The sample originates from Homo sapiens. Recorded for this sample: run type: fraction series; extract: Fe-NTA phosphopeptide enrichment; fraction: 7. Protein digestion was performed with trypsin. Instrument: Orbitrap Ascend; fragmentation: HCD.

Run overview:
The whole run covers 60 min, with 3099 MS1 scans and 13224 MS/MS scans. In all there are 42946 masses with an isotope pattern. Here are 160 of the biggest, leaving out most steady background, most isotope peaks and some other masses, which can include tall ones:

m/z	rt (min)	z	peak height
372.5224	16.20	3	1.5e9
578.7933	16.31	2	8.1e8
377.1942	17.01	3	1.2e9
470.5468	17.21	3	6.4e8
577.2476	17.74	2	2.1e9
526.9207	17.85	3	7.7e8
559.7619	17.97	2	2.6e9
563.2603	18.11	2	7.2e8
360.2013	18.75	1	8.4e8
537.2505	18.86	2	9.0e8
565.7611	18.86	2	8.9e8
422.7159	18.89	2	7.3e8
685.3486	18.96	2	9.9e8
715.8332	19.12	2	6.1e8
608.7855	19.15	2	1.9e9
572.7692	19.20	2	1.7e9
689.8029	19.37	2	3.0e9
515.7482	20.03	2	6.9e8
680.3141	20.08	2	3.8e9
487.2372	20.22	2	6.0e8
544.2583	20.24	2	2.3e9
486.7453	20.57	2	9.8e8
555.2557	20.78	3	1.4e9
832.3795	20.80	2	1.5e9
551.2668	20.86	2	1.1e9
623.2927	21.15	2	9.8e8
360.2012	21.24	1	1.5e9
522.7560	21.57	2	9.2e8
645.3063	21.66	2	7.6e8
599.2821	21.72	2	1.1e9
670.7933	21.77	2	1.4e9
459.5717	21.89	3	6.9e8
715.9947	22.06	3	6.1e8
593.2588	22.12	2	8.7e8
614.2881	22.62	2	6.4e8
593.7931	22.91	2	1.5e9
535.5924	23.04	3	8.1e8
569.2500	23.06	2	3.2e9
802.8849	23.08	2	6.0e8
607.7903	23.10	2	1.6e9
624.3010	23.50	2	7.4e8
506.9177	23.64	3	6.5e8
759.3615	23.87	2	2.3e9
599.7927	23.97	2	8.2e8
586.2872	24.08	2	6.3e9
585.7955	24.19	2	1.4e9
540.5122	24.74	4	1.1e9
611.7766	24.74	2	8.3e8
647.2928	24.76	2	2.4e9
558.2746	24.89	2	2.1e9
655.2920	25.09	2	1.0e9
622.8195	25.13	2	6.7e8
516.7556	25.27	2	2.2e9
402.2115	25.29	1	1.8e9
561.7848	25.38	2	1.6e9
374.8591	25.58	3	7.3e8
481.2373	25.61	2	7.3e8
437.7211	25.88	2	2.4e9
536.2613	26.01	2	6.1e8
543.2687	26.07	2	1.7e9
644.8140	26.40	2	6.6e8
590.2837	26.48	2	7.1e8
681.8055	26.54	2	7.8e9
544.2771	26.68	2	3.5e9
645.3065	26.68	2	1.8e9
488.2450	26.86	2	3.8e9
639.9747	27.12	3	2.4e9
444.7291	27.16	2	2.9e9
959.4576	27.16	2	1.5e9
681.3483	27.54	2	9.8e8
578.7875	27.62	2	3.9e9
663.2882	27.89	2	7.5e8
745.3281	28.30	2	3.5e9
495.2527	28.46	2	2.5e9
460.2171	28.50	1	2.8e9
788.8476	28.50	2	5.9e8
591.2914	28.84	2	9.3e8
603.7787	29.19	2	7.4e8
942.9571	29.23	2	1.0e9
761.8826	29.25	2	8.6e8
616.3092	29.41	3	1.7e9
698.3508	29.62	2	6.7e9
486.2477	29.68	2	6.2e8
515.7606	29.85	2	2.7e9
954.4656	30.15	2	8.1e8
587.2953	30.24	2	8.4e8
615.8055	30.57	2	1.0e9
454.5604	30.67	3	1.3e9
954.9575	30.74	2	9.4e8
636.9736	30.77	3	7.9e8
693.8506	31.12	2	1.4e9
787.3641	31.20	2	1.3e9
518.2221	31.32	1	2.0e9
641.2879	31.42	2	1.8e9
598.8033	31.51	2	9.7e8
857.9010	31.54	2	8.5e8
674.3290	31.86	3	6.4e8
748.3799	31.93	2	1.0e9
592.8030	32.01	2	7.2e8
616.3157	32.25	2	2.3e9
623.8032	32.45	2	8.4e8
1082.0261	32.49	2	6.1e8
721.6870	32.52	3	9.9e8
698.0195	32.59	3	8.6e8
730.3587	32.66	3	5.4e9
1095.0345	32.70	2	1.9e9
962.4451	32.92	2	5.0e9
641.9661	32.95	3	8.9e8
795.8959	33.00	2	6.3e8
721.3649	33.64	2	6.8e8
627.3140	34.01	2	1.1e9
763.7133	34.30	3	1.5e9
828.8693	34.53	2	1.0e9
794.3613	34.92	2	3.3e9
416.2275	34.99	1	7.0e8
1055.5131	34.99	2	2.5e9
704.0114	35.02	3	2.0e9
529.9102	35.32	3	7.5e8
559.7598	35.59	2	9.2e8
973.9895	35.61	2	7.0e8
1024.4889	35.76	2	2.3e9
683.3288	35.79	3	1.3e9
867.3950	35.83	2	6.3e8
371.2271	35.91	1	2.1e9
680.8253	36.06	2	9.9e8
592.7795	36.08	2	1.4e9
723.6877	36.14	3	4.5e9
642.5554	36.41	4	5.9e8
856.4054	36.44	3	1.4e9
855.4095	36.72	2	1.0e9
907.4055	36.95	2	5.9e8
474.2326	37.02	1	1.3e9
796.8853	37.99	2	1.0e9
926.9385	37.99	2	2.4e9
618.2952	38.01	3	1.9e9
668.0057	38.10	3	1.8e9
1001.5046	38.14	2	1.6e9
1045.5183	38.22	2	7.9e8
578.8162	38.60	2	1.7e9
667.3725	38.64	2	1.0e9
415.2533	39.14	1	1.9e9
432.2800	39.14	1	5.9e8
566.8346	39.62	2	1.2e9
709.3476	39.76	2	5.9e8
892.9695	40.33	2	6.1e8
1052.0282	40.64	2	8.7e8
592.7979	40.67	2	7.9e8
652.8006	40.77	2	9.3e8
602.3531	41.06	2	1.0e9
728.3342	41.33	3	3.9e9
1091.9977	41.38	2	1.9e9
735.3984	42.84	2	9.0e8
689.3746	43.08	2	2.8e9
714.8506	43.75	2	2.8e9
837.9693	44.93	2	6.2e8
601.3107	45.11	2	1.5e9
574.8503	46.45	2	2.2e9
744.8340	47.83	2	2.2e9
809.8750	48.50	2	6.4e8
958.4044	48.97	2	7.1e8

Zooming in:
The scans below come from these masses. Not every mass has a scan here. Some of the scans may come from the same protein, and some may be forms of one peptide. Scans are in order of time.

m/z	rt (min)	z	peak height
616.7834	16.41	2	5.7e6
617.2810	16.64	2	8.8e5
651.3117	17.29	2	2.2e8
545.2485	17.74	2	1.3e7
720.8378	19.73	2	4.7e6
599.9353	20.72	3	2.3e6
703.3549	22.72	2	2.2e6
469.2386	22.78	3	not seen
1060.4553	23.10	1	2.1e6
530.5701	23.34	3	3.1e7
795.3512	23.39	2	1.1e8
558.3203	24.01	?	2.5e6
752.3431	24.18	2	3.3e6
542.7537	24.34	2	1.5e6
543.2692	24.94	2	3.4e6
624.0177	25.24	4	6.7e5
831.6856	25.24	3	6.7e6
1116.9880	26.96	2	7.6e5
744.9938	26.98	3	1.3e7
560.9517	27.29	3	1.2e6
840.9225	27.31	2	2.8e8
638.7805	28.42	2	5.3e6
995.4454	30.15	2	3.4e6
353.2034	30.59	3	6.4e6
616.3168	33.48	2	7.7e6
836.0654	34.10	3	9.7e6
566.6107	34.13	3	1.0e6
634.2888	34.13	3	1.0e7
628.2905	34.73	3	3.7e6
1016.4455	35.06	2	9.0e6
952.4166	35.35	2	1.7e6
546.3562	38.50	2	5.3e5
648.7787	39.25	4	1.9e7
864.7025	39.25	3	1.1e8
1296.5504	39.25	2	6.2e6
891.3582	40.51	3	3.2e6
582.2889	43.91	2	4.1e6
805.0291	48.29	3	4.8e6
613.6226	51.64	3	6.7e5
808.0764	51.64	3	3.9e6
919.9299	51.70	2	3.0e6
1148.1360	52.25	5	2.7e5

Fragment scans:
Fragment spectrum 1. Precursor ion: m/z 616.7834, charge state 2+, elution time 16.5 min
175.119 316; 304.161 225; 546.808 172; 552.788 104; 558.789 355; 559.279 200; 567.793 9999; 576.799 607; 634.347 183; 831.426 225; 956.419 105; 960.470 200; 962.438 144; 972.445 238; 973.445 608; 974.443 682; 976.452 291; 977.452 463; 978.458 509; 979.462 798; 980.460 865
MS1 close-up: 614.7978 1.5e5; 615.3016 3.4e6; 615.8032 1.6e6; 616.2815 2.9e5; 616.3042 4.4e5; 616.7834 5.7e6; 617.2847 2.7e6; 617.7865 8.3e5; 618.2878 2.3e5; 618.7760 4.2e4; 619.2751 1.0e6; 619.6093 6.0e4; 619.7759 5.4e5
Rank 1: (+304.21)-GSGQQS(+79.97)ER - 90%
Source protein: Putative RNA-binding protein 15B (RBM15B, Q8NDT2)
What each peak is:
y1	175.12
y2	304.16
precursor-H3PO4++	567.79
b4	634.35
b6-H3PO4	831.43
b7-H3PO4	960.47

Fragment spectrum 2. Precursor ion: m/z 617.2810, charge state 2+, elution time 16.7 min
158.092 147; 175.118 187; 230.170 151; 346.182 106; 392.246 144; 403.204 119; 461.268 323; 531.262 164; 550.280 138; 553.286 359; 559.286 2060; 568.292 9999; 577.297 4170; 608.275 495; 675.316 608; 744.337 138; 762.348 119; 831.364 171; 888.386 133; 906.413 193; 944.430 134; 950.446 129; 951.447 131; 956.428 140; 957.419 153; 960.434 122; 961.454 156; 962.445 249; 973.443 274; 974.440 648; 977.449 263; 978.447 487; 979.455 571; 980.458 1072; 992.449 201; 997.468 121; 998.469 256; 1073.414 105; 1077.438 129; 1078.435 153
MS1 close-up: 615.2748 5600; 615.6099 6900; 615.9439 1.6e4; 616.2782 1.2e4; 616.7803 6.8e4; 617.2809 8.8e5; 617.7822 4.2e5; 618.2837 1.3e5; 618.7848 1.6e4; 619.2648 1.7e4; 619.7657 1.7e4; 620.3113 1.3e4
Rank 1: (+304.21)-SS(+79.97)GSGAGGGGR - 70% / (+304.21)-S(+79.97)SGSGAGGGGR - 30%
Too few site-determining ions to place the modification firmly.
Source protein: Putative RNA-binding protein 15B (RBM15B, Q8NDT2)
What each peak is, assuming the first:
y1-NH3	158.09
y1	175.12
y4	346.18
b1	392.25
y5	403.20
b2-H3PO4	461.27
y7	531.26
precursor-H3PO4++	568.29
precursor-H2O++	608.28
y9	675.32
y10-H3PO4	744.34

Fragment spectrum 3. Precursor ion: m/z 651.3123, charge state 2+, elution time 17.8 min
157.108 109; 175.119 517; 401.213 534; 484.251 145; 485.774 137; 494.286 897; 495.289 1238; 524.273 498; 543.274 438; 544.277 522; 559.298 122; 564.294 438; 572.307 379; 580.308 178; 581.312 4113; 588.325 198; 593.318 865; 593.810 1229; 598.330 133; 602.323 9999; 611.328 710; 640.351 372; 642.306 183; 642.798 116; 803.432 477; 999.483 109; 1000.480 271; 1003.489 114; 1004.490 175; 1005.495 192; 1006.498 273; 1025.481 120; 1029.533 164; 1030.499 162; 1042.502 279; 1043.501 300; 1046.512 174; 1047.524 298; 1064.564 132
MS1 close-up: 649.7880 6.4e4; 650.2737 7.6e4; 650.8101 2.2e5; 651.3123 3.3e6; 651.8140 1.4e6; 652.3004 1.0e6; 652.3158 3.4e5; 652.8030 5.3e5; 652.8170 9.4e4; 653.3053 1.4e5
Rank 1: (+304.21)-GSDRT(+79.97)PER - 99%
Source protein: Putative RNA-binding protein 15B (RBM15B, Q8NDT2)
What each peak is:
y1-H2O	157.11
y1	175.12
y3	401.21
y4-H3PO4	484.25
b3	564.29
precursor-H3PO4++	602.32
y5-H3PO4	640.35
precursor-H2O++	642.31
precursor-NH3++	642.80
b5-H3PO4	803.43
b7-H3PO4	1029.53

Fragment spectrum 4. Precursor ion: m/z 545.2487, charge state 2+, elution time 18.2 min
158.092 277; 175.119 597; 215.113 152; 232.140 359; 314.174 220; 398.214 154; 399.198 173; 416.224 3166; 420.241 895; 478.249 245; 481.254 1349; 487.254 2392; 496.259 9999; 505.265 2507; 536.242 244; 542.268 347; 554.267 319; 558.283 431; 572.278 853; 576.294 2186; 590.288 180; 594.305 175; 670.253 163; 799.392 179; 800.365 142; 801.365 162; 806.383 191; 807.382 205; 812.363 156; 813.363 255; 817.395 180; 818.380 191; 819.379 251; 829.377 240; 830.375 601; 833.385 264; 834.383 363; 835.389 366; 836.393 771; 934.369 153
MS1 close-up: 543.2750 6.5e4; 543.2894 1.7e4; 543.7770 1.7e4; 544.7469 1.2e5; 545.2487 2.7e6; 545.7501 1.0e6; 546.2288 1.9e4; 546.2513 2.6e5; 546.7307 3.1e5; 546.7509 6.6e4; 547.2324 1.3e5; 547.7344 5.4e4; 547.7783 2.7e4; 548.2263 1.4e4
Rank 1: (+304.21)-DSS(+79.97)PSGR - 90% / (+304.21)-DS(+79.97)SPSGR - 5%
Too few site-determining ions to place the modification firmly.
Source protein: Putative RNA-binding protein 15B (RBM15B, Q8NDT2)
What each peak is, assuming the first:
y1-NH3	158.09
y1	175.12
y2-NH3	215.11
y2	232.14
y4-H2O	398.21
y4-NH3	399.20
y4	416.22
b1	420.24
precursor-H3PO4++	496.26
precursor-H2O++	536.24
y6-H3PO4	572.28
b3-H3PO4	576.29
y6	670.25
b6-H3PO4	817.40

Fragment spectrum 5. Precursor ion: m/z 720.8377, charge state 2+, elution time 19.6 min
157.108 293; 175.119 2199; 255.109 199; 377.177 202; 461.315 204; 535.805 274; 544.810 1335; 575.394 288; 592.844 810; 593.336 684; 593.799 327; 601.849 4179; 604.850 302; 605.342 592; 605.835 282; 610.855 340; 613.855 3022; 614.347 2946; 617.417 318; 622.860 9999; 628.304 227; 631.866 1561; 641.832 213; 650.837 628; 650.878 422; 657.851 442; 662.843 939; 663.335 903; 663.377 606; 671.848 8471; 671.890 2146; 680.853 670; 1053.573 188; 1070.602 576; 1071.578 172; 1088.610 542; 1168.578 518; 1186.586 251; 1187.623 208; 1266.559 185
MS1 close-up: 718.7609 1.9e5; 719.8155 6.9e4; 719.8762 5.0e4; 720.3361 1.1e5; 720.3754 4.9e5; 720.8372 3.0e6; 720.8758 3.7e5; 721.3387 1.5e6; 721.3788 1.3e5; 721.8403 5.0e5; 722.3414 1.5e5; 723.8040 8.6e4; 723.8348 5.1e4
Rank 1: (+304.21)-RRS(+79.97)LS(+79.97)SDR - 85% / (+304.21)-RRS(+79.97)LSS(+79.97)DR - 5% / (+304.21)-RRSLS(+79.97)S(+79.97)DR - 5%
Too few site-determining ions to place the modification firmly.
Source protein: Putative RNA-binding protein 15B (RBM15B, Q8NDT2)
What each peak is, assuming the first:
y1-H2O	157.11
y1	175.12
y3	377.18
b1	461.32
b2	617.42
precursor-H3PO4++	671.85
b7-H3PO4	1168.58
b7	1266.56

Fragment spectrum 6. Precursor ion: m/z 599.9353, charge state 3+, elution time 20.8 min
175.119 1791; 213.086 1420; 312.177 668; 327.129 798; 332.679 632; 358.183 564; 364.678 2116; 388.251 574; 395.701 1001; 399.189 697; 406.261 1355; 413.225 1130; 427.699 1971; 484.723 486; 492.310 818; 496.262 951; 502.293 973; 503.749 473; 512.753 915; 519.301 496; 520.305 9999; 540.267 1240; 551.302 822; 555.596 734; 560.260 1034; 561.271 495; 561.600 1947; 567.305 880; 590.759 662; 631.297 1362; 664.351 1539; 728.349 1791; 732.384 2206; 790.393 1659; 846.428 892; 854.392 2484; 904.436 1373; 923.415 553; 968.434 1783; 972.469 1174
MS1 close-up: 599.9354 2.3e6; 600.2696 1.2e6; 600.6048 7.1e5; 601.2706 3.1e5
Rank 1: (+304.21)-TNPDNGS(+79.97)PAM(+15.99)THR - 99%
Source protein: Electrogenic sodium bicarbonate cotransporter 1 (SLC4A4, Q9Y6R1)
What each peak is:
y1	175.12
int PD	213.09
y2	312.18
int NPD	327.13
y6-CH4SO++	332.68
y6++	364.68
y7-H3PO4++	399.19
b1	406.26
y3	413.23
y8-H3PO4++	427.70
y9-H3PO4++	484.72
a2	492.31
y4-CH4SO	496.26
b2-H2O	502.29
b2	520.31
y4	560.26
y11-H3PO4++	590.76
y5	631.30
y6-CH4SO	664.35
y6	728.35
b4	732.38
b5	846.43
y8-H3PO4	854.39
y9-H3PO4	968.43
b7-H3PO4	972.47

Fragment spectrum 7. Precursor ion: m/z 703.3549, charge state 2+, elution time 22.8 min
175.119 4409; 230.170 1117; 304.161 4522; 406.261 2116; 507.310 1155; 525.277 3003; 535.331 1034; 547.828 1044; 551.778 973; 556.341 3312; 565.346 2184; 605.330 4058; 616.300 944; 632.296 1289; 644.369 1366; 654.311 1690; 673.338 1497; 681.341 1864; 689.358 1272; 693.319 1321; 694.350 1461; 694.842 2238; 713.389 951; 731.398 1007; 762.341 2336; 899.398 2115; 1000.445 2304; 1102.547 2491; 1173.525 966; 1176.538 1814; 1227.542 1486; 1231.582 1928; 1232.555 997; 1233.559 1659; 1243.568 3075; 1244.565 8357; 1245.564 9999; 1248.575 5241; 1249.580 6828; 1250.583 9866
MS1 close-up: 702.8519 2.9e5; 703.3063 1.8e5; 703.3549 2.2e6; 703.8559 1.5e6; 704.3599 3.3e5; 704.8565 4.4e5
Rank 1: (+304.21)-TTHS(-18.01)PYEER - 85%
Source protein: Putative RNA-binding protein 15B (RBM15B, Q8NDT2)
What each peak is:
y1	175.12
y2	304.16
b1	406.26
b2	507.31
b7++	551.78
b8++	616.30
b3	644.37
y5	693.32
precursor-H2O++	694.35
precursor-NH3++	694.84
b4	713.39
y6	762.34
y7	899.40
y8	1000.45
b7	1102.55
b8	1231.58

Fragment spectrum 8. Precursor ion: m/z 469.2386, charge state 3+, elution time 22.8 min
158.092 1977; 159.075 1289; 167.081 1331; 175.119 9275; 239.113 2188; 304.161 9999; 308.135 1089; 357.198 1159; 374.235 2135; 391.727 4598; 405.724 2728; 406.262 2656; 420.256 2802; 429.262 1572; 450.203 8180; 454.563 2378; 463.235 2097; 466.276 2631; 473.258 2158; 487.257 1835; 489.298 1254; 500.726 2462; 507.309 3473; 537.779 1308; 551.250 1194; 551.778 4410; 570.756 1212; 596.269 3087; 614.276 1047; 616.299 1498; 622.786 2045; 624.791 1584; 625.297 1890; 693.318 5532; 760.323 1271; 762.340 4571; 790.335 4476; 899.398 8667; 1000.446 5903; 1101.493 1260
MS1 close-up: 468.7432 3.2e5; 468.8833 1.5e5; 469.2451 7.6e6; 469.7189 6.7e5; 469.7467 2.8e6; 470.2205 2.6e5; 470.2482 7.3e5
The same neutral mass as scan 7, at another charge and at about the same time. The peaks in common include scan 7's b7++, b8++, y1, y2, y5, y6, y7 and y8.
Rank 1: (+304.21)-TTHS(-18.01)PYEER - 90%
Source protein: Putative RNA-binding protein 15B (RBM15B, Q8NDT2)
What each peak is:
y1-NH3	158.09
int S(-18.01)P	167.08
y1	175.12
int TH	239.11
y2	304.16
int THS(-18.01)	308.14
b4++	357.20
b5++	405.72
b1	406.26
y7++	450.20
precursor-H2O+++	463.24
b6++	487.26
b2-H2O	489.30
y8++	500.73
b2	507.31
b7++	551.78
y4	596.27
b8++	616.30
y5	693.32
y6	762.34
y7	899.40
y8	1000.45

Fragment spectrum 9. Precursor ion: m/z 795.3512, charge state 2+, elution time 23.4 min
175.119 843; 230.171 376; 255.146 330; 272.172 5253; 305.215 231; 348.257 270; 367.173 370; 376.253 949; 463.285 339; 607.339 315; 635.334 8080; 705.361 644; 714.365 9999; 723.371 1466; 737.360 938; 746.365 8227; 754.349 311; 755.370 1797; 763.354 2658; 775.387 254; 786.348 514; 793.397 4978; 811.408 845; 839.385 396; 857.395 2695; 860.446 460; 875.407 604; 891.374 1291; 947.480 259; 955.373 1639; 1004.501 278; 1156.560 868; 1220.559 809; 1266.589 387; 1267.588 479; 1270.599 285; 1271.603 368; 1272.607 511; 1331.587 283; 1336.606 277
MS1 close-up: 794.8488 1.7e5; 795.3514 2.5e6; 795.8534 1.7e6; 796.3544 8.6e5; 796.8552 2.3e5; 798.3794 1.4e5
Rank 1: (+304.21)-ASGDPGASGM(+15.99)S(+79.97)PR - 99%
Source protein: Putative RNA-binding protein 15B (RBM15B, Q8NDT2)
What each peak is:
y1	175.12
y2-NH3	255.15
y2	272.17
whole tag	305.22
a1	348.26
b1	376.25
b2	463.29
a4	607.34
b4	635.33
precursor-H3PO4++	746.37
precursor-CH4SO++	763.35
precursor-H2O++	786.35
y9-H3PO4	857.40
b7	860.45
y9-CH4SO	891.37
b8	947.48
y9	955.37
b9	1004.50
b11-H3PO4	1220.56

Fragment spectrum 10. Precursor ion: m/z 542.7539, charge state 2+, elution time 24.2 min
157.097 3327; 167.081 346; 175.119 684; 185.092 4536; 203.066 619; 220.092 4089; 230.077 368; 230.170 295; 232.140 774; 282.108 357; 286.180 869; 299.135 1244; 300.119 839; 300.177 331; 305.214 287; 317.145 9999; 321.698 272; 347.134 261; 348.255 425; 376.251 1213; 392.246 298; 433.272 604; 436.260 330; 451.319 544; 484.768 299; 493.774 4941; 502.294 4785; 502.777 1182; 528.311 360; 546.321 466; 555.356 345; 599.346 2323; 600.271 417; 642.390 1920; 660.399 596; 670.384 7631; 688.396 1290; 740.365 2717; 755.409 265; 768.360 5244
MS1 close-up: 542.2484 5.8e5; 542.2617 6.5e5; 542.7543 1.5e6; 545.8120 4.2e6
Rank 1: (+304.21)-AGS(+79.97)PAPSN - 99%
Source protein: Histone-lysine N-methyltransferase SETD2 (SETD2, Q9BYW2)
What each peak is:
int PS-CO	157.10
int PS-H2O	167.08
int PS	185.09
y2-NH3	203.07
y2	220.09
y3-H2O	299.14
y3-NH3	300.12
whole tag	305.21
y3	317.15
a1	348.26
b1	376.25
b2	433.27
b3-H3PO4	502.29
b4-H3PO4	599.35
b3	600.27
b5-H3PO4	670.38
a5	740.37
b5	768.36

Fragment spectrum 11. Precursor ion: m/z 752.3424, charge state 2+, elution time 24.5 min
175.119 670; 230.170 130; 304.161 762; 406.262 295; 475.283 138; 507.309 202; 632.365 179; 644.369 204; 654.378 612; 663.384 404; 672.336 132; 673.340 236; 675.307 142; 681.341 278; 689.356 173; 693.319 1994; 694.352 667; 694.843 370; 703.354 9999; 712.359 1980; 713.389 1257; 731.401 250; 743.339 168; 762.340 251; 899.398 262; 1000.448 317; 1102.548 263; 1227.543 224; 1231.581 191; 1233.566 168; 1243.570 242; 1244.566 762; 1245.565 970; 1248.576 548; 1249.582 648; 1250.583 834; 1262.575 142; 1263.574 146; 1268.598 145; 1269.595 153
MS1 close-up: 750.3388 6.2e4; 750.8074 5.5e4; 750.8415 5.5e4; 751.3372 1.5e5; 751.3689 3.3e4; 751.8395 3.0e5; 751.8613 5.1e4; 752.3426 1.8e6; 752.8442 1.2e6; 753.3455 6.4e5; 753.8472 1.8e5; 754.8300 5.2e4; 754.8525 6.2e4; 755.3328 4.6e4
Compared with scan 7, the neutral mass is about 97.97 Da heavier. Recurring here: that scan's b1, b2, b3, y1, y2 and y5.
Rank 1: (+304.21)-TTHS(+79.97)PYEER - 99%
Source protein: Putative RNA-binding protein 15B (RBM15B, Q8NDT2)
What each peak is:
y1	175.12
y2	304.16
b1	406.26
b2	507.31
b3	644.37
y5-H2O	675.31
y5	693.32
precursor-H3PO4++	703.35
b4-H3PO4	713.39
precursor-H2O++	743.34
y6-H3PO4	762.34
y7-H3PO4	899.40
y8-H3PO4	1000.45
b7-H3PO4	1102.55
b8-H3PO4	1231.58

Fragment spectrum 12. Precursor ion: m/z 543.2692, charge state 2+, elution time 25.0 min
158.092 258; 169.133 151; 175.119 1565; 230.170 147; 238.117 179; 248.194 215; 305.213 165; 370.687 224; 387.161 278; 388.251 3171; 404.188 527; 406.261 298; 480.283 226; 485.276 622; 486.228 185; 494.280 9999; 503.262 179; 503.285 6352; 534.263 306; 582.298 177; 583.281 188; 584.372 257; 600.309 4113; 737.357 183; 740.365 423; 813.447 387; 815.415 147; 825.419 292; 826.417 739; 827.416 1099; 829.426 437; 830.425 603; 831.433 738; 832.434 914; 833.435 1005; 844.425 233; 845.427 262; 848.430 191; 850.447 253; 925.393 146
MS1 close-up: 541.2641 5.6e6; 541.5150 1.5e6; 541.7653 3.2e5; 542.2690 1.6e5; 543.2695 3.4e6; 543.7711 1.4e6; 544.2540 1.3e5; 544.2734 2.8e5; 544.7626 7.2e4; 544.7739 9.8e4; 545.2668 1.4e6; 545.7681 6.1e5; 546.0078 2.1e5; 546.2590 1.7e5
Rank 1: (+304.21)-T(+79.97)PVGGDR - 99%
Source protein: Synaptotagmin-like protein 4 (SYTL4, Q96C24)
What each peak is:
y1-NH3	158.09
y1	175.12
whole tag	305.21
y4-NH3	387.16
y4	404.19
b1	486.23
precursor-H3PO4++	494.28
y5	503.26
precursor-H2O++	534.26
y6-H2O	582.30
b2	583.28
b3-H3PO4	584.37
y6	600.31
b6-H3PO4	813.45

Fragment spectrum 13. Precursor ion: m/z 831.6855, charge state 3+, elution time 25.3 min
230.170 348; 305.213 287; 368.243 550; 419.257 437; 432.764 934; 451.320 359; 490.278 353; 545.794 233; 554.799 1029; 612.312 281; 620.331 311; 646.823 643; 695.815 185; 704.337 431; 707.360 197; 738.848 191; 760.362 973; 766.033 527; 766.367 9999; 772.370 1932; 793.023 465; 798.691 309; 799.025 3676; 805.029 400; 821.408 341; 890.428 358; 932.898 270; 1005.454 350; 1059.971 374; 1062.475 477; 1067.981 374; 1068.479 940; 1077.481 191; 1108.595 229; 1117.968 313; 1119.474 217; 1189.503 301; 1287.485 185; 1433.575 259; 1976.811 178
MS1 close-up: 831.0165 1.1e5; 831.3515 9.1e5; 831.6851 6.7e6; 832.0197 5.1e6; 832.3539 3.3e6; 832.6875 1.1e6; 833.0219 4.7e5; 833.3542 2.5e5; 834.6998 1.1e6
Rank 1: (+304.21)-NSNSNS(+79.97)DS(+79.97)DEDEQRK(+304.21) - 99%
Source protein: RNA polymerase-associated protein CTR9 homolog (CTR9, Q6PD62)
What each peak is:
whole tag	305.21
y3++	368.24
b1	419.26
y4++	432.76
y1	451.32
y5++	490.28
y6-H2O++	545.79
y6++	554.80
y7++	612.31
b3	620.33
y8-H3PO4++	646.82
y8++	695.82
y9-H3PO4++	704.34
b4	707.36
precursor-H3PO4+++	799.03
b5	821.41
b6-H3PO4	890.43
b7-H3PO4	1005.45
y6	1108.60
b9-H3PO4	1287.49
y14-H3PO4	1976.81

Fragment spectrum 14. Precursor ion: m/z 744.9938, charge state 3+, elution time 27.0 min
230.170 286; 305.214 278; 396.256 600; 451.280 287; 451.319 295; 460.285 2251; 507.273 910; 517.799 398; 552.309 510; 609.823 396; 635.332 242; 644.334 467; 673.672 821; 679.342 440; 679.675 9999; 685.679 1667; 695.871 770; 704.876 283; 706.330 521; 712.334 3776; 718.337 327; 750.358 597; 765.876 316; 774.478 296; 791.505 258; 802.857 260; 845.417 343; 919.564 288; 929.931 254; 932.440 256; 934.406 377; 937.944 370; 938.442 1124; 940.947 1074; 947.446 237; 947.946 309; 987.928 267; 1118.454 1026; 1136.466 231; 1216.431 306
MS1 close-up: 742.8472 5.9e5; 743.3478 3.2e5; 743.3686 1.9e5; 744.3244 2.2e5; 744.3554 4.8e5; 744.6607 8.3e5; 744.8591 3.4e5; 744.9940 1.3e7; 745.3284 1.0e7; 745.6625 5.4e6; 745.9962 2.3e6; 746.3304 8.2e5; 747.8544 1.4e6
Rank 1: (+304.21)-SDQDS(+79.97)DS(+79.97)DQPSRK(+304.21) - 99%
Source protein: RNA polymerase-associated protein CTR9 homolog (CTR9, Q6PD62)
What each peak is:
whole tag	305.21
y4++	396.26
y5-H2O++	451.28
y1	451.32
y5++	460.29
b2	507.27
y6++	517.80
y7-H3PO4++	552.31
y8-H3PO4++	609.82
b3	635.33
precursor-H3PO4+++	712.33
b4	750.36
y4-NH3	774.48
y4	791.51
y5	919.56
b6-H3PO4	934.41
b8-H3PO4	1216.43

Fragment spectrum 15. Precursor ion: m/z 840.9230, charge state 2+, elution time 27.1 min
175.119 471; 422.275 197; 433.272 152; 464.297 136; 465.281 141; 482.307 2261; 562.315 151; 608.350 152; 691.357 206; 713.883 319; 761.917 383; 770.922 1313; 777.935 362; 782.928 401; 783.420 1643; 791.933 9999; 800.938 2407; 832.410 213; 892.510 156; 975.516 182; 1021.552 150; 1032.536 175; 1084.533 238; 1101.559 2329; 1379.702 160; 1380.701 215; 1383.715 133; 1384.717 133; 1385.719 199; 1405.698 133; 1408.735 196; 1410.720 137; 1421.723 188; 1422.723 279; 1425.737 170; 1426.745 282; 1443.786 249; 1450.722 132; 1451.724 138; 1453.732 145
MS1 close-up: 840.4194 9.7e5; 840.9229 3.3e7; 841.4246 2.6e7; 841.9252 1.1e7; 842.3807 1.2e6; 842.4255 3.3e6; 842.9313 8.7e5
Rank 1: (+304.21)-QEEQRGS(+79.97)PPLR - 99%
Source protein: Ganglioside-induced differentiation-associated protein 1 (GDAP1, Q8TB36)
What each peak is:
y1	175.12
b1	433.27
y4-H2O	464.30
y4-NH3	465.28
y4	482.31
b2	562.32
y6-H3PO4	608.35
b3	691.36
precursor-H3PO4++	791.93
precursor-NH3++	832.41
y8-H3PO4	892.51
b5	975.52
y9-H3PO4	1021.55
b6	1032.54
b7-H3PO4	1101.56

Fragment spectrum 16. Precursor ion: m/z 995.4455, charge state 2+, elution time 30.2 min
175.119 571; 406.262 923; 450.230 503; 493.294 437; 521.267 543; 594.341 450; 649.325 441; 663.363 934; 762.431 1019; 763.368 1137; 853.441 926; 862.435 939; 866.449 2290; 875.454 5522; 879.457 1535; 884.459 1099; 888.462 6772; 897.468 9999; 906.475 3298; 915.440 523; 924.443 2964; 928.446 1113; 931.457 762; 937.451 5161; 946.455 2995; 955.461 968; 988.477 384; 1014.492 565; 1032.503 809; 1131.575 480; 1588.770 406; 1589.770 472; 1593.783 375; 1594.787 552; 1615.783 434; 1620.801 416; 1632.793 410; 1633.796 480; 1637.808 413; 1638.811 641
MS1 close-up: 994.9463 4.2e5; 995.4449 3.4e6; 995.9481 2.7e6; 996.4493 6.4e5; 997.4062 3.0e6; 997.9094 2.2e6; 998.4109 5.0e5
Rank 1: (+304.21)-TSTS(+79.97)VTS(+79.97)VNQASTSR - 90% / (+304.21)-TSTS(+79.97)VT(+79.97)SVNQASTSR - 5%
Too few site-determining ions to place the modification firmly.
Source protein: Gamma-aminobutyric acid type B receptor subunit 2 (GABBR2, O75899)
What each peak is, assuming the first:
y1	175.12
b1	406.26
y4	450.23
b2	493.29
y5	521.27
b3	594.34
y6	649.33
b4-H3PO4	663.36
b5-H3PO4	762.43
y7	763.37
y8	862.44
y9-H3PO4	931.46
precursor-H3PO4++	946.46
y10-H3PO4	1032.50
y11-H3PO4	1131.58

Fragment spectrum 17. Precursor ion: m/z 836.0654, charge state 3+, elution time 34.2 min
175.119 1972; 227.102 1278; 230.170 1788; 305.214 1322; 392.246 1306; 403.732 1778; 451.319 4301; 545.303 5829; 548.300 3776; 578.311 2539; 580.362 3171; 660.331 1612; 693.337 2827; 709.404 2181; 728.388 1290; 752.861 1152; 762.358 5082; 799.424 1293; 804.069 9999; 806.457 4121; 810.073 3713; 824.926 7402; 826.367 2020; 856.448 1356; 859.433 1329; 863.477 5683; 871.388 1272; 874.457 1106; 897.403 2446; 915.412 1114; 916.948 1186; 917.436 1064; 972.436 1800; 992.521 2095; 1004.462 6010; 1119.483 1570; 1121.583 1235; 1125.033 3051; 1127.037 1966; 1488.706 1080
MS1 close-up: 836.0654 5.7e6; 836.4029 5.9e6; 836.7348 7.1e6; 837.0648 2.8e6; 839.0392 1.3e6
Rank 1: (+304.21)-SSS(+79.97)PTAGPSTEGAEGPEEK(+304.21) - 80% / (+304.21)-SS(+79.97)SPTAGPSTEGAEGPEEK(+304.21) - 15%
Too few site-determining ions to place the modification firmly.
Source protein: Lysine-specific demethylase 2B (KDM2B, Q8NHM5)
What each peak is, assuming the first:
whole tag	305.21
b1	392.25
y4++	403.73
y1	451.32
b3-H3PO4	548.30
y2	580.36
y3	709.40
y4	806.46
b5-H2O	826.37
y5	863.48
b7-H3PO4	874.46
b6-H2O	897.40
b6	915.41
b7	972.44
y6	992.52

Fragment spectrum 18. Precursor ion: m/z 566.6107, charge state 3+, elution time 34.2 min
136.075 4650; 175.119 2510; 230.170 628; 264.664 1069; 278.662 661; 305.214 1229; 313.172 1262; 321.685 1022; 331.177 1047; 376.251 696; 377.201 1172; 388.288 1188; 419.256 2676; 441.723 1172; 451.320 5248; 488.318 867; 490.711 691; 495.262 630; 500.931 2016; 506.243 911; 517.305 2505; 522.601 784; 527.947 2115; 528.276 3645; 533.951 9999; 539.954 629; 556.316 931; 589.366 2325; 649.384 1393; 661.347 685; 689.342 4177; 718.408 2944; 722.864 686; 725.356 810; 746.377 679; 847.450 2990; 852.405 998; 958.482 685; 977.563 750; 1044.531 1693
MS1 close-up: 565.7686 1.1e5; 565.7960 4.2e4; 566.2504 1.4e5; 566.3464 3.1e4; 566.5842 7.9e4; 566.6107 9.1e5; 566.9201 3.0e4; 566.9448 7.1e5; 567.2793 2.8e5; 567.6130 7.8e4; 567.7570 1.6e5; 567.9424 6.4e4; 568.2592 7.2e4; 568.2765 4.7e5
Rank 1: (+304.21)-NHS(+79.97)QEETSILR - 99%
Source protein: E3 ubiquitin-protein ligase RNF180 (RNF180, Q86T96)
What each peak is:
y1	175.12
b2++	278.66
whole tag	305.21
b3-H3PO4++	313.17
b4-H3PO4++	377.20
b1	419.26
b5-H3PO4++	441.72
y4	488.32
b5++	490.71
b6-H3PO4++	506.24
precursor-H3PO4+++	533.95
b2	556.32
y5	589.37
y6	718.41
y7	847.45
y8-NH3	958.48
y9-H3PO4	1044.53

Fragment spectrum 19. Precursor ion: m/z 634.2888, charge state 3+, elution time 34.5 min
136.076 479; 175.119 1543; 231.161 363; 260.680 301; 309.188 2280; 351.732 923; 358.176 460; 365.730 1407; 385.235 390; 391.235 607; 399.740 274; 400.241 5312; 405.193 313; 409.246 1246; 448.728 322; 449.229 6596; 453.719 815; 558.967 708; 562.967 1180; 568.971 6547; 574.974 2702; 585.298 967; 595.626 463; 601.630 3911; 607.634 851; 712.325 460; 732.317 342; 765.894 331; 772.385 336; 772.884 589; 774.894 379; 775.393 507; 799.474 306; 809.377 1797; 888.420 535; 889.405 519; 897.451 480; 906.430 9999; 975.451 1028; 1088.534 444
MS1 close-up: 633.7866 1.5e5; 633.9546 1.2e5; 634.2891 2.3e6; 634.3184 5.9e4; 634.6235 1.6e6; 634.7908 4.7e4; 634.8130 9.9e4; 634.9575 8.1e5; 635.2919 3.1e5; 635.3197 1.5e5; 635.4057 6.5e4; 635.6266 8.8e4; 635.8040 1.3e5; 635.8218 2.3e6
Rank 1: (+304.21)-RSS(+79.97)LS(+79.97)PPSSAYER - 70% / (+304.21)-RS(+79.97)SLS(+79.97)PPSSAYER - 30%
Too few site-determining ions to place the modification firmly.
Source protein: Histone-lysine N-methyltransferase SETD2 (SETD2, Q9BYW2)
What each peak is, assuming the first:
immonium Y	136.08
y1	175.12
b1++	231.16
b3-H3PO4++	309.19
b3++	358.18
b4-H3PO4++	365.73
y7++	405.19
b5-H3PO4++	449.23
y8++	453.72
precursor-H3PO4+++	601.63
y6	712.33
y7	809.38
y8-H2O	888.42
y8-NH3	889.41
b5-H3PO4	897.45
y8	906.43
y9-H3PO4	975.45
y10-H3PO4	1088.53

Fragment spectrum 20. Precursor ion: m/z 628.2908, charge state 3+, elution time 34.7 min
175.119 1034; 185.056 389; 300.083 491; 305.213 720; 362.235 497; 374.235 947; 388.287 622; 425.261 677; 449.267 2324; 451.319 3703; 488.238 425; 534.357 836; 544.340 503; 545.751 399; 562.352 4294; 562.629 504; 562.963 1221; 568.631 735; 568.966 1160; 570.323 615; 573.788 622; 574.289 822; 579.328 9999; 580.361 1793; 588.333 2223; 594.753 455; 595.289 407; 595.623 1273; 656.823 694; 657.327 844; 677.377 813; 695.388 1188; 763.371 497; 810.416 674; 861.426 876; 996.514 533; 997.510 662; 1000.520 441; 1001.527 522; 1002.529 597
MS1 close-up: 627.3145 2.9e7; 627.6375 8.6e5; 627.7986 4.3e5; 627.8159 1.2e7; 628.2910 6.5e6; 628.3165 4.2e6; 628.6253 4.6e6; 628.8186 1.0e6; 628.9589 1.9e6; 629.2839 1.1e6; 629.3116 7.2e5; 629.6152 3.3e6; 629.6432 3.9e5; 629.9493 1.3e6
Rank 1: (+304.21)-GSLDS(+79.97)DNDDEK(+304.21) - 99%
Source protein: a variant or close relative of Electrogenic sodium bicarbonate cotransporter 1 (SLC4A4, Q9Y6R1)
What each peak is:
whole tag	305.21
b1	362.24
b2	449.27
y1	451.32
a3	534.36
b3-H2O	544.34
b3	562.35
y2	580.36
b4	677.38
y3	695.39
y4	810.42
b6-H3PO4	861.43

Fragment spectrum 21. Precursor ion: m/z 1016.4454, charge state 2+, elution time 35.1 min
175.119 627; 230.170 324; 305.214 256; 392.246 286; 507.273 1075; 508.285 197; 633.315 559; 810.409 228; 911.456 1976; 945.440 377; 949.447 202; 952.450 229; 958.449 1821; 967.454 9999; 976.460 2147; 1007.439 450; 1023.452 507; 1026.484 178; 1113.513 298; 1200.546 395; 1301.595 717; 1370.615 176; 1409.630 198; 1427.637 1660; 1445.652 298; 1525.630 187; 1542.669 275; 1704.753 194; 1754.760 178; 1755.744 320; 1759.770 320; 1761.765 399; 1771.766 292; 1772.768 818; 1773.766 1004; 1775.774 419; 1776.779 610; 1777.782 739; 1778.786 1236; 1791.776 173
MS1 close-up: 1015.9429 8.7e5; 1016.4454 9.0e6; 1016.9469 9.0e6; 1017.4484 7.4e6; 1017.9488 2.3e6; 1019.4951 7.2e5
Rank 1: (+304.21)-SDGS(+79.97)TSSDTTSNSFVR - 98%
Source protein: Voltage-dependent L-type calcium channel subunit beta-2 (CACNB2, Q08289) (or a close relative)
What each peak is:
y1	175.12
whole tag	305.21
b1	392.25
b2	507.27
y4	508.29
b4-H3PO4	633.32
y7	810.41
y8	911.46
precursor-H3PO4++	967.45
precursor-H2O++	1007.44
b8-H3PO4	1023.45
y9	1026.48
y10	1113.51
y11	1200.55
y12	1301.60
y13-H3PO4	1370.62
y14-H3PO4	1427.64
y15-H3PO4	1542.67

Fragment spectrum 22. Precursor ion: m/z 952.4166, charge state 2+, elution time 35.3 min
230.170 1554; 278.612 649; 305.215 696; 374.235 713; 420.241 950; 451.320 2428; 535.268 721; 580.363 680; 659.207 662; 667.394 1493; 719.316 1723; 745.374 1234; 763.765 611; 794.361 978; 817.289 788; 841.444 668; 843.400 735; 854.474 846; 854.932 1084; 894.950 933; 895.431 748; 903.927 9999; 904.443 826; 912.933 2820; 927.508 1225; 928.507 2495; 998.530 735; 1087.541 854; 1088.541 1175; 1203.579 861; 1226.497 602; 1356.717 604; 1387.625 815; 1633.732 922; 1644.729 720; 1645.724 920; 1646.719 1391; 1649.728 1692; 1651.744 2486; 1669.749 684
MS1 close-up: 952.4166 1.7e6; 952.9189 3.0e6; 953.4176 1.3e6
Rank 1: (+304.21)-DDS(+79.97)DC(+57.02)PYSEK(+304.21) - 99%
Source protein: Electrogenic sodium bicarbonate cotransporter 1 (SLC4A4, Q9Y6R1)
What each peak is:
whole tag	305.22
b1	420.24
y1	451.32
b2	535.27
y2	580.36
y3	667.39
b4-H3PO4	719.32
b4	817.29
y5	927.51
y6	1087.54
b8-H3PO4	1226.50

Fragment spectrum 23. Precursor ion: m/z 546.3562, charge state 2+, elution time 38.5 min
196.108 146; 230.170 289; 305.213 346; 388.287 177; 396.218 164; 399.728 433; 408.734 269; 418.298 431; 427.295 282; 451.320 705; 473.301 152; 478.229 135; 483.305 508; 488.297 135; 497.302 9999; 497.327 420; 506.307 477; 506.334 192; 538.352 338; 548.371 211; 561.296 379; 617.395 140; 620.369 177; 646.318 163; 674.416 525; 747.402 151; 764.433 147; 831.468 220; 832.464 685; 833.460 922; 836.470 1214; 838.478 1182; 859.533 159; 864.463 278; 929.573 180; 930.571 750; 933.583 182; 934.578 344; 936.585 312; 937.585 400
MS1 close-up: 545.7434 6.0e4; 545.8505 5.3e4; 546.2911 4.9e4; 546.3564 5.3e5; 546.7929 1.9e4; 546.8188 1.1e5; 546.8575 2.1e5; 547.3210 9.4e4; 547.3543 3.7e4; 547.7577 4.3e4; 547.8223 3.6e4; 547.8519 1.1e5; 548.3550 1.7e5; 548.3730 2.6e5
Rank 1: no reliable match

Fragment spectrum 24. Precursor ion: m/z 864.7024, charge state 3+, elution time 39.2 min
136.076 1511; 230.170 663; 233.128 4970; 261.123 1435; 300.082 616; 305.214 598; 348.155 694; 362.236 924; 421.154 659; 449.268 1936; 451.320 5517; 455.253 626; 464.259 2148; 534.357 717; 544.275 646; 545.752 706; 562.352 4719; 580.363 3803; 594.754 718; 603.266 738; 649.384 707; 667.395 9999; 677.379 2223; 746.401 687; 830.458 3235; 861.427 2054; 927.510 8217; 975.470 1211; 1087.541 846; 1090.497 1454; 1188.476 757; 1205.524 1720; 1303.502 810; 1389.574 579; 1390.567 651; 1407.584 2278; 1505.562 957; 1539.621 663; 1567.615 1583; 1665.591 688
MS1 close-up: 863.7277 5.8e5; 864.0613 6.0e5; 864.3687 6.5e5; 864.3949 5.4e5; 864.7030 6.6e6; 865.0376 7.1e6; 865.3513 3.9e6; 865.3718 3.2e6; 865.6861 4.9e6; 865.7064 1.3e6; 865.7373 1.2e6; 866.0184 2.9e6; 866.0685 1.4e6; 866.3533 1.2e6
Against scan 22, the neutral mass is about 688.27 Da heavier. The peaks in common include that scan's y1, y2, y3, y5 and y6. Shifted by that mass: scan 22's b4 to 1505.56 (b11 here).
Rank 1: (+304.21)-GSLDS(+79.97)DNDDSDC(+57.02)PYSEK(+304.21) - 99%
Source protein: Electrogenic sodium bicarbonate cotransporter 1 (SLC4A4, Q9Y6R1)
What each peak is:
immonium Y	136.08
int PY-CO	233.13
int PY	261.12
whole tag	305.21
int PYS	348.16
b1	362.24
int C(+57.02)PY	421.15
b2	449.27
y1	451.32
y5-H2O++	455.25
y5++	464.26
a3	534.36
y6++	544.28
b3	562.35
y2	580.36
y3-H2O	649.38
y3	667.40
b4	677.38
b5-H3PO4	746.40
y4	830.46
b6-H3PO4	861.43
y5	927.51
b7-H3PO4	975.47
y6	1087.54
b8-H3PO4	1090.50
b8	1188.48
b9-H3PO4	1205.52
b9	1303.50
b11-H3PO4	1407.58
b11	1505.56
b12-H3PO4	1567.62
b12	1665.59

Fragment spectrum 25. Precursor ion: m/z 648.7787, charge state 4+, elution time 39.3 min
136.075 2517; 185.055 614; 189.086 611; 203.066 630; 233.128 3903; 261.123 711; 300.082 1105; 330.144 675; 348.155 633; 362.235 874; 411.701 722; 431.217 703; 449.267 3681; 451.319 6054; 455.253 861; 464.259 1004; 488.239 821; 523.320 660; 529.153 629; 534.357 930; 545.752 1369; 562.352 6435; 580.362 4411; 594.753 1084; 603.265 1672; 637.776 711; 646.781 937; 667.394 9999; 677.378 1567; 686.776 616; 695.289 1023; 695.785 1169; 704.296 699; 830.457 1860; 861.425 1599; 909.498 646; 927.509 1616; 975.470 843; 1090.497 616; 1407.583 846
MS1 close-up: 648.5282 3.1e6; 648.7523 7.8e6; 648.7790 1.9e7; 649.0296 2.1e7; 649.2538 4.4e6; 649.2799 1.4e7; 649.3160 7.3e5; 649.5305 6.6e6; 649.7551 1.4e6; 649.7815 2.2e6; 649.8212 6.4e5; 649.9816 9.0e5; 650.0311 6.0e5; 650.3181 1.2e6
Same neutral mass as scan 24, at another charge and at about the same time. Recurring here: scan 24's b3, b4, y1, y2, y3, y4, y5 and y5++.
Rank 1: (+304.21)-GSLDS(+79.97)DNDDSDC(+57.02)PYSEK(+304.21) - 99%
Source protein: Electrogenic sodium bicarbonate cotransporter 1 (SLC4A4, Q9Y6R1)
What each peak is:
immonium Y	136.08
int DS-H2O	185.06
int DS	203.07
int PY-CO	233.13
int PY	261.12
int PYS-H2O	330.14
int PYS	348.16
b1	362.24
b2	449.27
y1	451.32
y5-H2O++	455.25
y5++	464.26
a3	534.36
b3	562.35
y2	580.36
y3	667.39
b4	677.38
y4	830.46
b6-H3PO4	861.43
y5-H2O	909.50
y5	927.51
b7-H3PO4	975.47
b8-H3PO4	1090.50
b11-H3PO4	1407.58

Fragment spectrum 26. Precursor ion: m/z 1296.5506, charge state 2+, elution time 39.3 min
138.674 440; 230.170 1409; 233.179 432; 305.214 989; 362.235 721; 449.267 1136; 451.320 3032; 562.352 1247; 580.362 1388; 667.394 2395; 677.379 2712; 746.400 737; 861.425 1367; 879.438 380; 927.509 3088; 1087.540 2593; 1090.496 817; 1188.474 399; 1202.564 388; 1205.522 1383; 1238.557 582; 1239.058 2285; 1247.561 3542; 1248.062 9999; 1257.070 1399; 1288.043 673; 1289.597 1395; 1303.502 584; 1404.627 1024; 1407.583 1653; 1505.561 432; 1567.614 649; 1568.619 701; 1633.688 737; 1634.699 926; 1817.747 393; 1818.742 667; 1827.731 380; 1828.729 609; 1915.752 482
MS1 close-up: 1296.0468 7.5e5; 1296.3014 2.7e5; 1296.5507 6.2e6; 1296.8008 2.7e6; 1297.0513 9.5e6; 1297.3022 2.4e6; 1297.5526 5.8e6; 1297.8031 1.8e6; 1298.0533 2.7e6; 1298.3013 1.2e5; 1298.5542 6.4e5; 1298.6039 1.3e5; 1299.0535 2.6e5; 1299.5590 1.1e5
Same neutral mass as scan 25, at another charge and at about the same time. Recurring here: that scan's b1, b2, b3, b4, y1, y2, y3 and y5.
Rank 1: (+304.21)-GSLDS(+79.97)DNDDSDC(+57.02)PYSEK(+304.21) - 99%
Source protein: Electrogenic sodium bicarbonate cotransporter 1 (SLC4A4, Q9Y6R1)
What each peak is:
whole tag	305.21
b1	362.24
b2	449.27
y1	451.32
b3	562.35
y2	580.36
y3	667.39
b4	677.38
b5-H3PO4	746.40
b6-H3PO4	861.43
y5	927.51
y6	1087.54
b8-H3PO4	1090.50
b8	1188.47
y7	1202.56
b9-H3PO4	1205.52
precursor-H3PO4++	1247.56
precursor-H3PO4++ M+1	1248.06
precursor-NH3++	1288.04
y8	1289.60
b9	1303.50
y9	1404.63
b11-H3PO4	1407.58
b11	1505.56
b12-H3PO4	1567.61
b12-H3PO4 M+1	1568.62
y11	1633.69
y11 M+1	1634.70
y13-H3PO4	1817.75
y13-H3PO4 M+1	1818.74
b14-H3PO4	1827.73
b14-H3PO4 M+1	1828.73

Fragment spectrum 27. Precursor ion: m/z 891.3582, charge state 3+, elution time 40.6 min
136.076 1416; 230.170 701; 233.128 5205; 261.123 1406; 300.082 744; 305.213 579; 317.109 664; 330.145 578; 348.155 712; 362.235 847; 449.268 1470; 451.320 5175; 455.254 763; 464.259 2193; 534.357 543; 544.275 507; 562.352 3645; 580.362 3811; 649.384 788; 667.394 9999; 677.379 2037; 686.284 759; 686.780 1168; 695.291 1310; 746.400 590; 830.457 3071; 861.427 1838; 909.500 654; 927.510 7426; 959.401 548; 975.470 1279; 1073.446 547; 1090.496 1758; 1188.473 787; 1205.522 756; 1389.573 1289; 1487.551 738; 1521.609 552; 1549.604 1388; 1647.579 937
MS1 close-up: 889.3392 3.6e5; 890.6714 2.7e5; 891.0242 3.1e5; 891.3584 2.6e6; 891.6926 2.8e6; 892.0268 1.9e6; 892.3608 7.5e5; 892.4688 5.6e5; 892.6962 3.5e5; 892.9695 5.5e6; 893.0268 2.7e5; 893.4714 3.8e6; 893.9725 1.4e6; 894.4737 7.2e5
Against scan 26, the neutral mass is about 79.97 Da heavier. The peaks in common include scan 26's b2, b3, b4, b8, y1, y2, y3 and y5.
Rank 1: (+304.21)-GSLDS(+79.97)DNDDS(+79.97)DC(+57.02)PYSEK(+304.21) - 99%
Source protein: Electrogenic sodium bicarbonate cotransporter 1 (SLC4A4, Q9Y6R1)
What each peak is:
immonium Y	136.08
int PY-CO	233.13
int PY	261.12
whole tag	305.21
int PYS-H2O	330.15
int PYS	348.16
b1	362.24
b2	449.27
y1	451.32
y5-H2O++	455.25
y5++	464.26
a3	534.36
y6++	544.28
b3	562.35
y2	580.36
y3-H2O	649.38
y3	667.39
b4	677.38
b5-H3PO4	746.40
y4	830.46
b6-H3PO4	861.43
y5-H2O	909.50
y5	927.51
b6	959.40
b7-H3PO4	975.47
b7	1073.45
b8-H3PO4	1090.50
b8	1188.47
b9-H3PO4	1205.52
b11-H3PO4	1487.55
b12-H3PO4	1647.58

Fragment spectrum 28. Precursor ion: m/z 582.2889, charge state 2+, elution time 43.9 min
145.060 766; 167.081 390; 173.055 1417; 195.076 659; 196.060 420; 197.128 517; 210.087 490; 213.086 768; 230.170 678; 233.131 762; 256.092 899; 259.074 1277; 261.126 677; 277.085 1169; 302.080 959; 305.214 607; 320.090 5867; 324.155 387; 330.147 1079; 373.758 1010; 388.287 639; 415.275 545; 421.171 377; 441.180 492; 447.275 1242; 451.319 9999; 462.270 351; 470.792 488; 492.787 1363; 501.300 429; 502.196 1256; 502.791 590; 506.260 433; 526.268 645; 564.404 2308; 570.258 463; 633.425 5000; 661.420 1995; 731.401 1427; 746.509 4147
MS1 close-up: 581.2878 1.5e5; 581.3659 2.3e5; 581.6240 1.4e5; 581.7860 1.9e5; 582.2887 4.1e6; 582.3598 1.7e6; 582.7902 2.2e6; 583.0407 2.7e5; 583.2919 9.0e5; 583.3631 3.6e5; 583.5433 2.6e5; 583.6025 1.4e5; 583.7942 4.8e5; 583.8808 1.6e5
Rank 1: (+42.01)-M(+15.99)SVS(+79.97)GLK(+304.21) - 45%
Source protein: Ubiquitin-conjugating enzyme E2 Q2 (UBE2Q2, Q8WVN8), if the peptide is right
What each peak is:
b2-CH4SO	213.09
b2-H2O	259.07
b2	277.09
whole tag	305.21
y1	451.32
b5-H3PO4	502.20
y2	564.40

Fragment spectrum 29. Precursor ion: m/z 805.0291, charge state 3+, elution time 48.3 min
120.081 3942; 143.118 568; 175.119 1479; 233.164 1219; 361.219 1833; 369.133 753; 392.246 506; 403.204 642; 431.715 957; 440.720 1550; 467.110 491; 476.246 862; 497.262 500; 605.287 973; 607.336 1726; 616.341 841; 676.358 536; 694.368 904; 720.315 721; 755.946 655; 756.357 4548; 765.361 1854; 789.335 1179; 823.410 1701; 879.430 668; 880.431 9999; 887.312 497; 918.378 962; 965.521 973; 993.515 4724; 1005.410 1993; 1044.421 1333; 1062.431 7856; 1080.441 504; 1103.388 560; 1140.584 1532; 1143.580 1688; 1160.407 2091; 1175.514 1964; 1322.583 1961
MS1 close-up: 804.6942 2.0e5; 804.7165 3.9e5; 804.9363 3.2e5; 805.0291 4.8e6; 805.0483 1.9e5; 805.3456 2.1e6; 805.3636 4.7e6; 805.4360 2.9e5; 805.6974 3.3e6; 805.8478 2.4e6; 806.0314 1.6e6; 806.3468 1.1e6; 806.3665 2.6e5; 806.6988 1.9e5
Rank 1: (+304.21)-SSQSEGIFLGSES(+79.97)DEDSVR - 99%
Source protein: Histone-lysine N-methyltransferase SETD2 (SETD2, Q9BYW2)
What each peak is:
immonium F	120.08
y1	175.12
y3	361.22
b1	392.25
y4	476.25
y5	605.29
b3	607.34
b4-H2O	676.36
b4	694.37
y6	720.32
y7-H3PO4	789.34
b5	823.41
b6	880.43
y7	887.31
y8-H3PO4	918.38
a7	965.52
b7	993.52
y9-H3PO4	1005.41
y10-H3PO4	1062.43
y9	1103.39
b8	1140.58
y10	1160.41
y11-H3PO4	1175.51
y12-H3PO4	1322.58

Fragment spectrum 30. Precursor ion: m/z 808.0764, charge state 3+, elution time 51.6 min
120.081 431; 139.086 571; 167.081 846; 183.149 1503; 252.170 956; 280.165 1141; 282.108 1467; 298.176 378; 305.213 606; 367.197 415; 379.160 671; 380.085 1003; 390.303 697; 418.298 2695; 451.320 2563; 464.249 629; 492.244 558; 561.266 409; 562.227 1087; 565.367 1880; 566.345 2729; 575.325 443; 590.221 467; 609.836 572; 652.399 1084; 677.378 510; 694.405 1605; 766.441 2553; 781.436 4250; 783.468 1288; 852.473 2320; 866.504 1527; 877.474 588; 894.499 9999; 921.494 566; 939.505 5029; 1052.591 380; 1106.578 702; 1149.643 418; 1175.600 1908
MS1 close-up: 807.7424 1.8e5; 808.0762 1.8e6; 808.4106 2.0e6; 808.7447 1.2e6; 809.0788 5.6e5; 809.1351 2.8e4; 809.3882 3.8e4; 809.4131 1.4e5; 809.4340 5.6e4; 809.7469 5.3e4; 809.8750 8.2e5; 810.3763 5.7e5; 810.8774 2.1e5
Rank 1: (+304.21)-IFSNQPDS(+79.97)PISASQDK(+304.21) - 99%
Source protein: Nephrocystin-4 (NPHP4, O75161)
What each peak is:
immonium F	120.08
int PIS-H2O	280.17
int PIS	298.18
whole tag	305.21
int PDS(+79.97)	380.09
a1	390.30
b1	418.30
y1	451.32
b2	565.37
y2	566.35
y8++	575.33
int PDS(+79.97)PI	590.22
y9-H3PO4++	609.84
b3	652.40
y3-NH3	677.38
y3	694.41
b4	766.44
y4	781.44
y5	852.47
a5	866.50
b5-NH3	877.47
b5	894.50
y6-H2O	921.49
y6	939.51
y7	1052.59
b7	1106.58
y8	1149.64
b8-H3PO4	1175.60

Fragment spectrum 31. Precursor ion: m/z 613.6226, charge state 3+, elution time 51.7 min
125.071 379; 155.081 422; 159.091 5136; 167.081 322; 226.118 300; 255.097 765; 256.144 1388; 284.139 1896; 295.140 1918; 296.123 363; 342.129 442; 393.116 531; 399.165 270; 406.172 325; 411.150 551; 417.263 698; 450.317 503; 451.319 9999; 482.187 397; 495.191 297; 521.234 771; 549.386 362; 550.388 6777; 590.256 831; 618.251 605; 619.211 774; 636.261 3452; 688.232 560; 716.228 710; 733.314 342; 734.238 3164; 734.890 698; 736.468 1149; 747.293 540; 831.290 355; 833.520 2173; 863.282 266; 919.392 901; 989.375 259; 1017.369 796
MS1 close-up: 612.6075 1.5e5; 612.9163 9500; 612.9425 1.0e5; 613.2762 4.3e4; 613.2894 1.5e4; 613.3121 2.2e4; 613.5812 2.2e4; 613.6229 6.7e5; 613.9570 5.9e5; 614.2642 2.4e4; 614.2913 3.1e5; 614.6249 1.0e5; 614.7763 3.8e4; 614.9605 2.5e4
Rank 1: (+42.01)-TEPGAS(+79.97)PEDPWVK(+304.21) - 90%
Source protein: Max-like protein X (MLX, Q9UH92)
What each peak is:
int PG	155.08
immonium W	159.09
int PGA	226.12
b2-H2O	255.10
int PW-CO	256.14
int PW	284.14
int PED	342.13
int PGAS(+79.97)	393.12
int DPW	399.17
y4++	417.26
y1	451.32
y2	550.39
int PGAS(+79.97)PE	619.21
y11-H3PO4++	734.89
y3	736.47
y4	833.52

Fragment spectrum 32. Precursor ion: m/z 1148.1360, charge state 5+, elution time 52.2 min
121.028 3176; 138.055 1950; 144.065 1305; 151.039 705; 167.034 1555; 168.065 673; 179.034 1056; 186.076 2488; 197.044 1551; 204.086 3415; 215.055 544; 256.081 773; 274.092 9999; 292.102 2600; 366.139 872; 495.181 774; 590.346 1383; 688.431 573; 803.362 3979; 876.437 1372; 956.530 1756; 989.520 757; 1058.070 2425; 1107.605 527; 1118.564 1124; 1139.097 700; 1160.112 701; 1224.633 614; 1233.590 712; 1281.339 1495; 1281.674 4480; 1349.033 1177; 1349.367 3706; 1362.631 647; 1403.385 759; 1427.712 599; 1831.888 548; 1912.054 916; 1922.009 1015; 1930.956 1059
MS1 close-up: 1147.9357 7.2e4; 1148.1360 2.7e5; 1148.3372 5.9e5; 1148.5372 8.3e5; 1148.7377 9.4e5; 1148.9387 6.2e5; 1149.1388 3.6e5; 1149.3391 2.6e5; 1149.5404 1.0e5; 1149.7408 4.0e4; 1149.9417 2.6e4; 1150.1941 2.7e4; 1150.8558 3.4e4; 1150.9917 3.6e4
Rank 1: no peptide assigned

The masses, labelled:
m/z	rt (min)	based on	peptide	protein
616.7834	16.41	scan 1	(+304.21)-GSGQQS(+79.97)ER	RBM15B
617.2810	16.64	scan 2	(+304.21)-SS(+79.97)GSGAGGGGR (site uncertain)	RBM15B
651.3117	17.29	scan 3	(+304.21)-GSDRT(+79.97)PER	RBM15B
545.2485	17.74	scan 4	(+304.21)-DSS(+79.97)PSGR (site uncertain)	RBM15B
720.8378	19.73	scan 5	(+304.21)-RRS(+79.97)LS(+79.97)SDR (site uncertain)	RBM15B
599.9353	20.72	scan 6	(+304.21)-TNPDNGS(+79.97)PAM(+15.99)THR	SLC4A4
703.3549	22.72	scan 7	(+304.21)-TTHS(-18.01)PYEER	RBM15B
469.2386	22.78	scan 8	(+304.21)-TTHS(-18.01)PYEER	RBM15B
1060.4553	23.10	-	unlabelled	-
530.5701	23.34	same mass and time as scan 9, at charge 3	(+304.21)-ASGDPGASGM(+15.99)S(+79.97)PR	RBM15B
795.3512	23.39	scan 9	(+304.21)-ASGDPGASGM(+15.99)S(+79.97)PR	RBM15B
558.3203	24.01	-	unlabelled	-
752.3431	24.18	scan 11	(+304.21)-TTHS(+79.97)PYEER	RBM15B
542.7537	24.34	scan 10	(+304.21)-AGS(+79.97)PAPSN	SETD2
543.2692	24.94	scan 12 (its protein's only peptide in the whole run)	(+304.21)-T(+79.97)PVGGDR	SYTL4 (rests on one peptide)
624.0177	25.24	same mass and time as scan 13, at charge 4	(+304.21)-NSNSNS(+79.97)DS(+79.97)DEDEQRK(+304.21)	CTR9
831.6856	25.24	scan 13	(+304.21)-NSNSNS(+79.97)DS(+79.97)DEDEQRK(+304.21)	CTR9
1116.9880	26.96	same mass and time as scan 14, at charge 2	(+304.21)-SDQDS(+79.97)DS(+79.97)DQPSRK(+304.21)	CTR9
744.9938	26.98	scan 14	(+304.21)-SDQDS(+79.97)DS(+79.97)DQPSRK(+304.21)	CTR9
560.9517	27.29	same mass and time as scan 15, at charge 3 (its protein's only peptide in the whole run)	(+304.21)-QEEQRGS(+79.97)PPLR	GDAP1 (rests on one peptide)
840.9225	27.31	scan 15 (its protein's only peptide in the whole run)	(+304.21)-QEEQRGS(+79.97)PPLR	GDAP1 (rests on one peptide)
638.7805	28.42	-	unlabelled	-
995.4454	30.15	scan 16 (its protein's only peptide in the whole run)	(+304.21)-TSTS(+79.97)VTS(+79.97)VNQASTSR (site uncertain)	GABBR2 (rests on one peptide)
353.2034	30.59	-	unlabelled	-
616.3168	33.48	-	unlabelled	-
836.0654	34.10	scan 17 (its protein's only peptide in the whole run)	(+304.21)-SSS(+79.97)PTAGPSTEGAEGPEEK(+304.21) (site uncertain)	KDM2B (rests on one peptide)
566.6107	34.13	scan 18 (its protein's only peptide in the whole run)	(+304.21)-NHS(+79.97)QEETSILR	RNF180 (rests on one peptide)
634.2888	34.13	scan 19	(+304.21)-RSS(+79.97)LS(+79.97)PPSSAYER (site uncertain)	SETD2
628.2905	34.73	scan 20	(+304.21)-GSLDS(+79.97)DNDDEK(+304.21)	a variant or close relative of SLC4A4
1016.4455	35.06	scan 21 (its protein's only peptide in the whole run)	(+304.21)-SDGS(+79.97)TSSDTTSNSFVR	CACNB2 (or a close relative) (rests on one peptide)
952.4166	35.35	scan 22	(+304.21)-DDS(+79.97)DC(+57.02)PYSEK(+304.21)	SLC4A4
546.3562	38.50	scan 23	unlabelled	-
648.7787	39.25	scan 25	(+304.21)-GSLDS(+79.97)DNDDSDC(+57.02)PYSEK(+304.21)	SLC4A4
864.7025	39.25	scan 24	(+304.21)-GSLDS(+79.97)DNDDSDC(+57.02)PYSEK(+304.21)	SLC4A4
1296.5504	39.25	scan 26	(+304.21)-GSLDS(+79.97)DNDDSDC(+57.02)PYSEK(+304.21)	SLC4A4
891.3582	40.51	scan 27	(+304.21)-GSLDS(+79.97)DNDDS(+79.97)DC(+57.02)PYSEK(+304.21)	SLC4A4
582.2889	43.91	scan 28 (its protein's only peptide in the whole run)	(+42.01)-M(+15.99)SVS(+79.97)GLK(+304.21) (only a guess)	UBE2Q2, if the peptide is right (rests on one peptide)
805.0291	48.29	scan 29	(+304.21)-SSQSEGIFLGSES(+79.97)DEDSVR	SETD2
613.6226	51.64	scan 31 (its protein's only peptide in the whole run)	(+42.01)-TEPGAS(+79.97)PEDPWVK(+304.21)	MLX (rests on one peptide)
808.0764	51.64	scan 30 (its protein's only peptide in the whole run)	(+304.21)-IFSNQPDS(+79.97)PISASQDK(+304.21)	NPHP4 (rests on one peptide)
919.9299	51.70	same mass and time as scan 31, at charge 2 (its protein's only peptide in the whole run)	(+42.01)-TEPGAS(+79.97)PEDPWVK(+304.21)	MLX (rests on one peptide)
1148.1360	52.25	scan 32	unlabelled	-

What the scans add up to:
- Scans 1, 2, 3, 4, 5, 7, 8, 9 and 11: 7 peptides of Putative RNA-binding protein 15B (RBM15B, Q8NDT2). These scans cover residues 8-14, 85-95, 99-111, 596-603, 606-614 and 619-634 of its 890 residues.
- Scans 6, 20, 22, 24, 25, 26 and 27: 4 peptides of Electrogenic sodium bicarbonate cotransporter 1 (SLC4A4, Q9Y6R1) or of its close relatives.
- Scans 10, 19 and 29: 3 peptides of Histone-lysine N-methyltransferase SETD2 (SETD2, Q9BYW2). These scans cover residues 311-329, 612-619 and 2078-2090 of its 2564 residues.
- Scans 13 and 14: 2 peptides of RNA polymerase-associated protein CTR9 homolog (CTR9, Q6PD62). These scans cover residues 1036-1050 and 1081-1093 of its 1173 residues.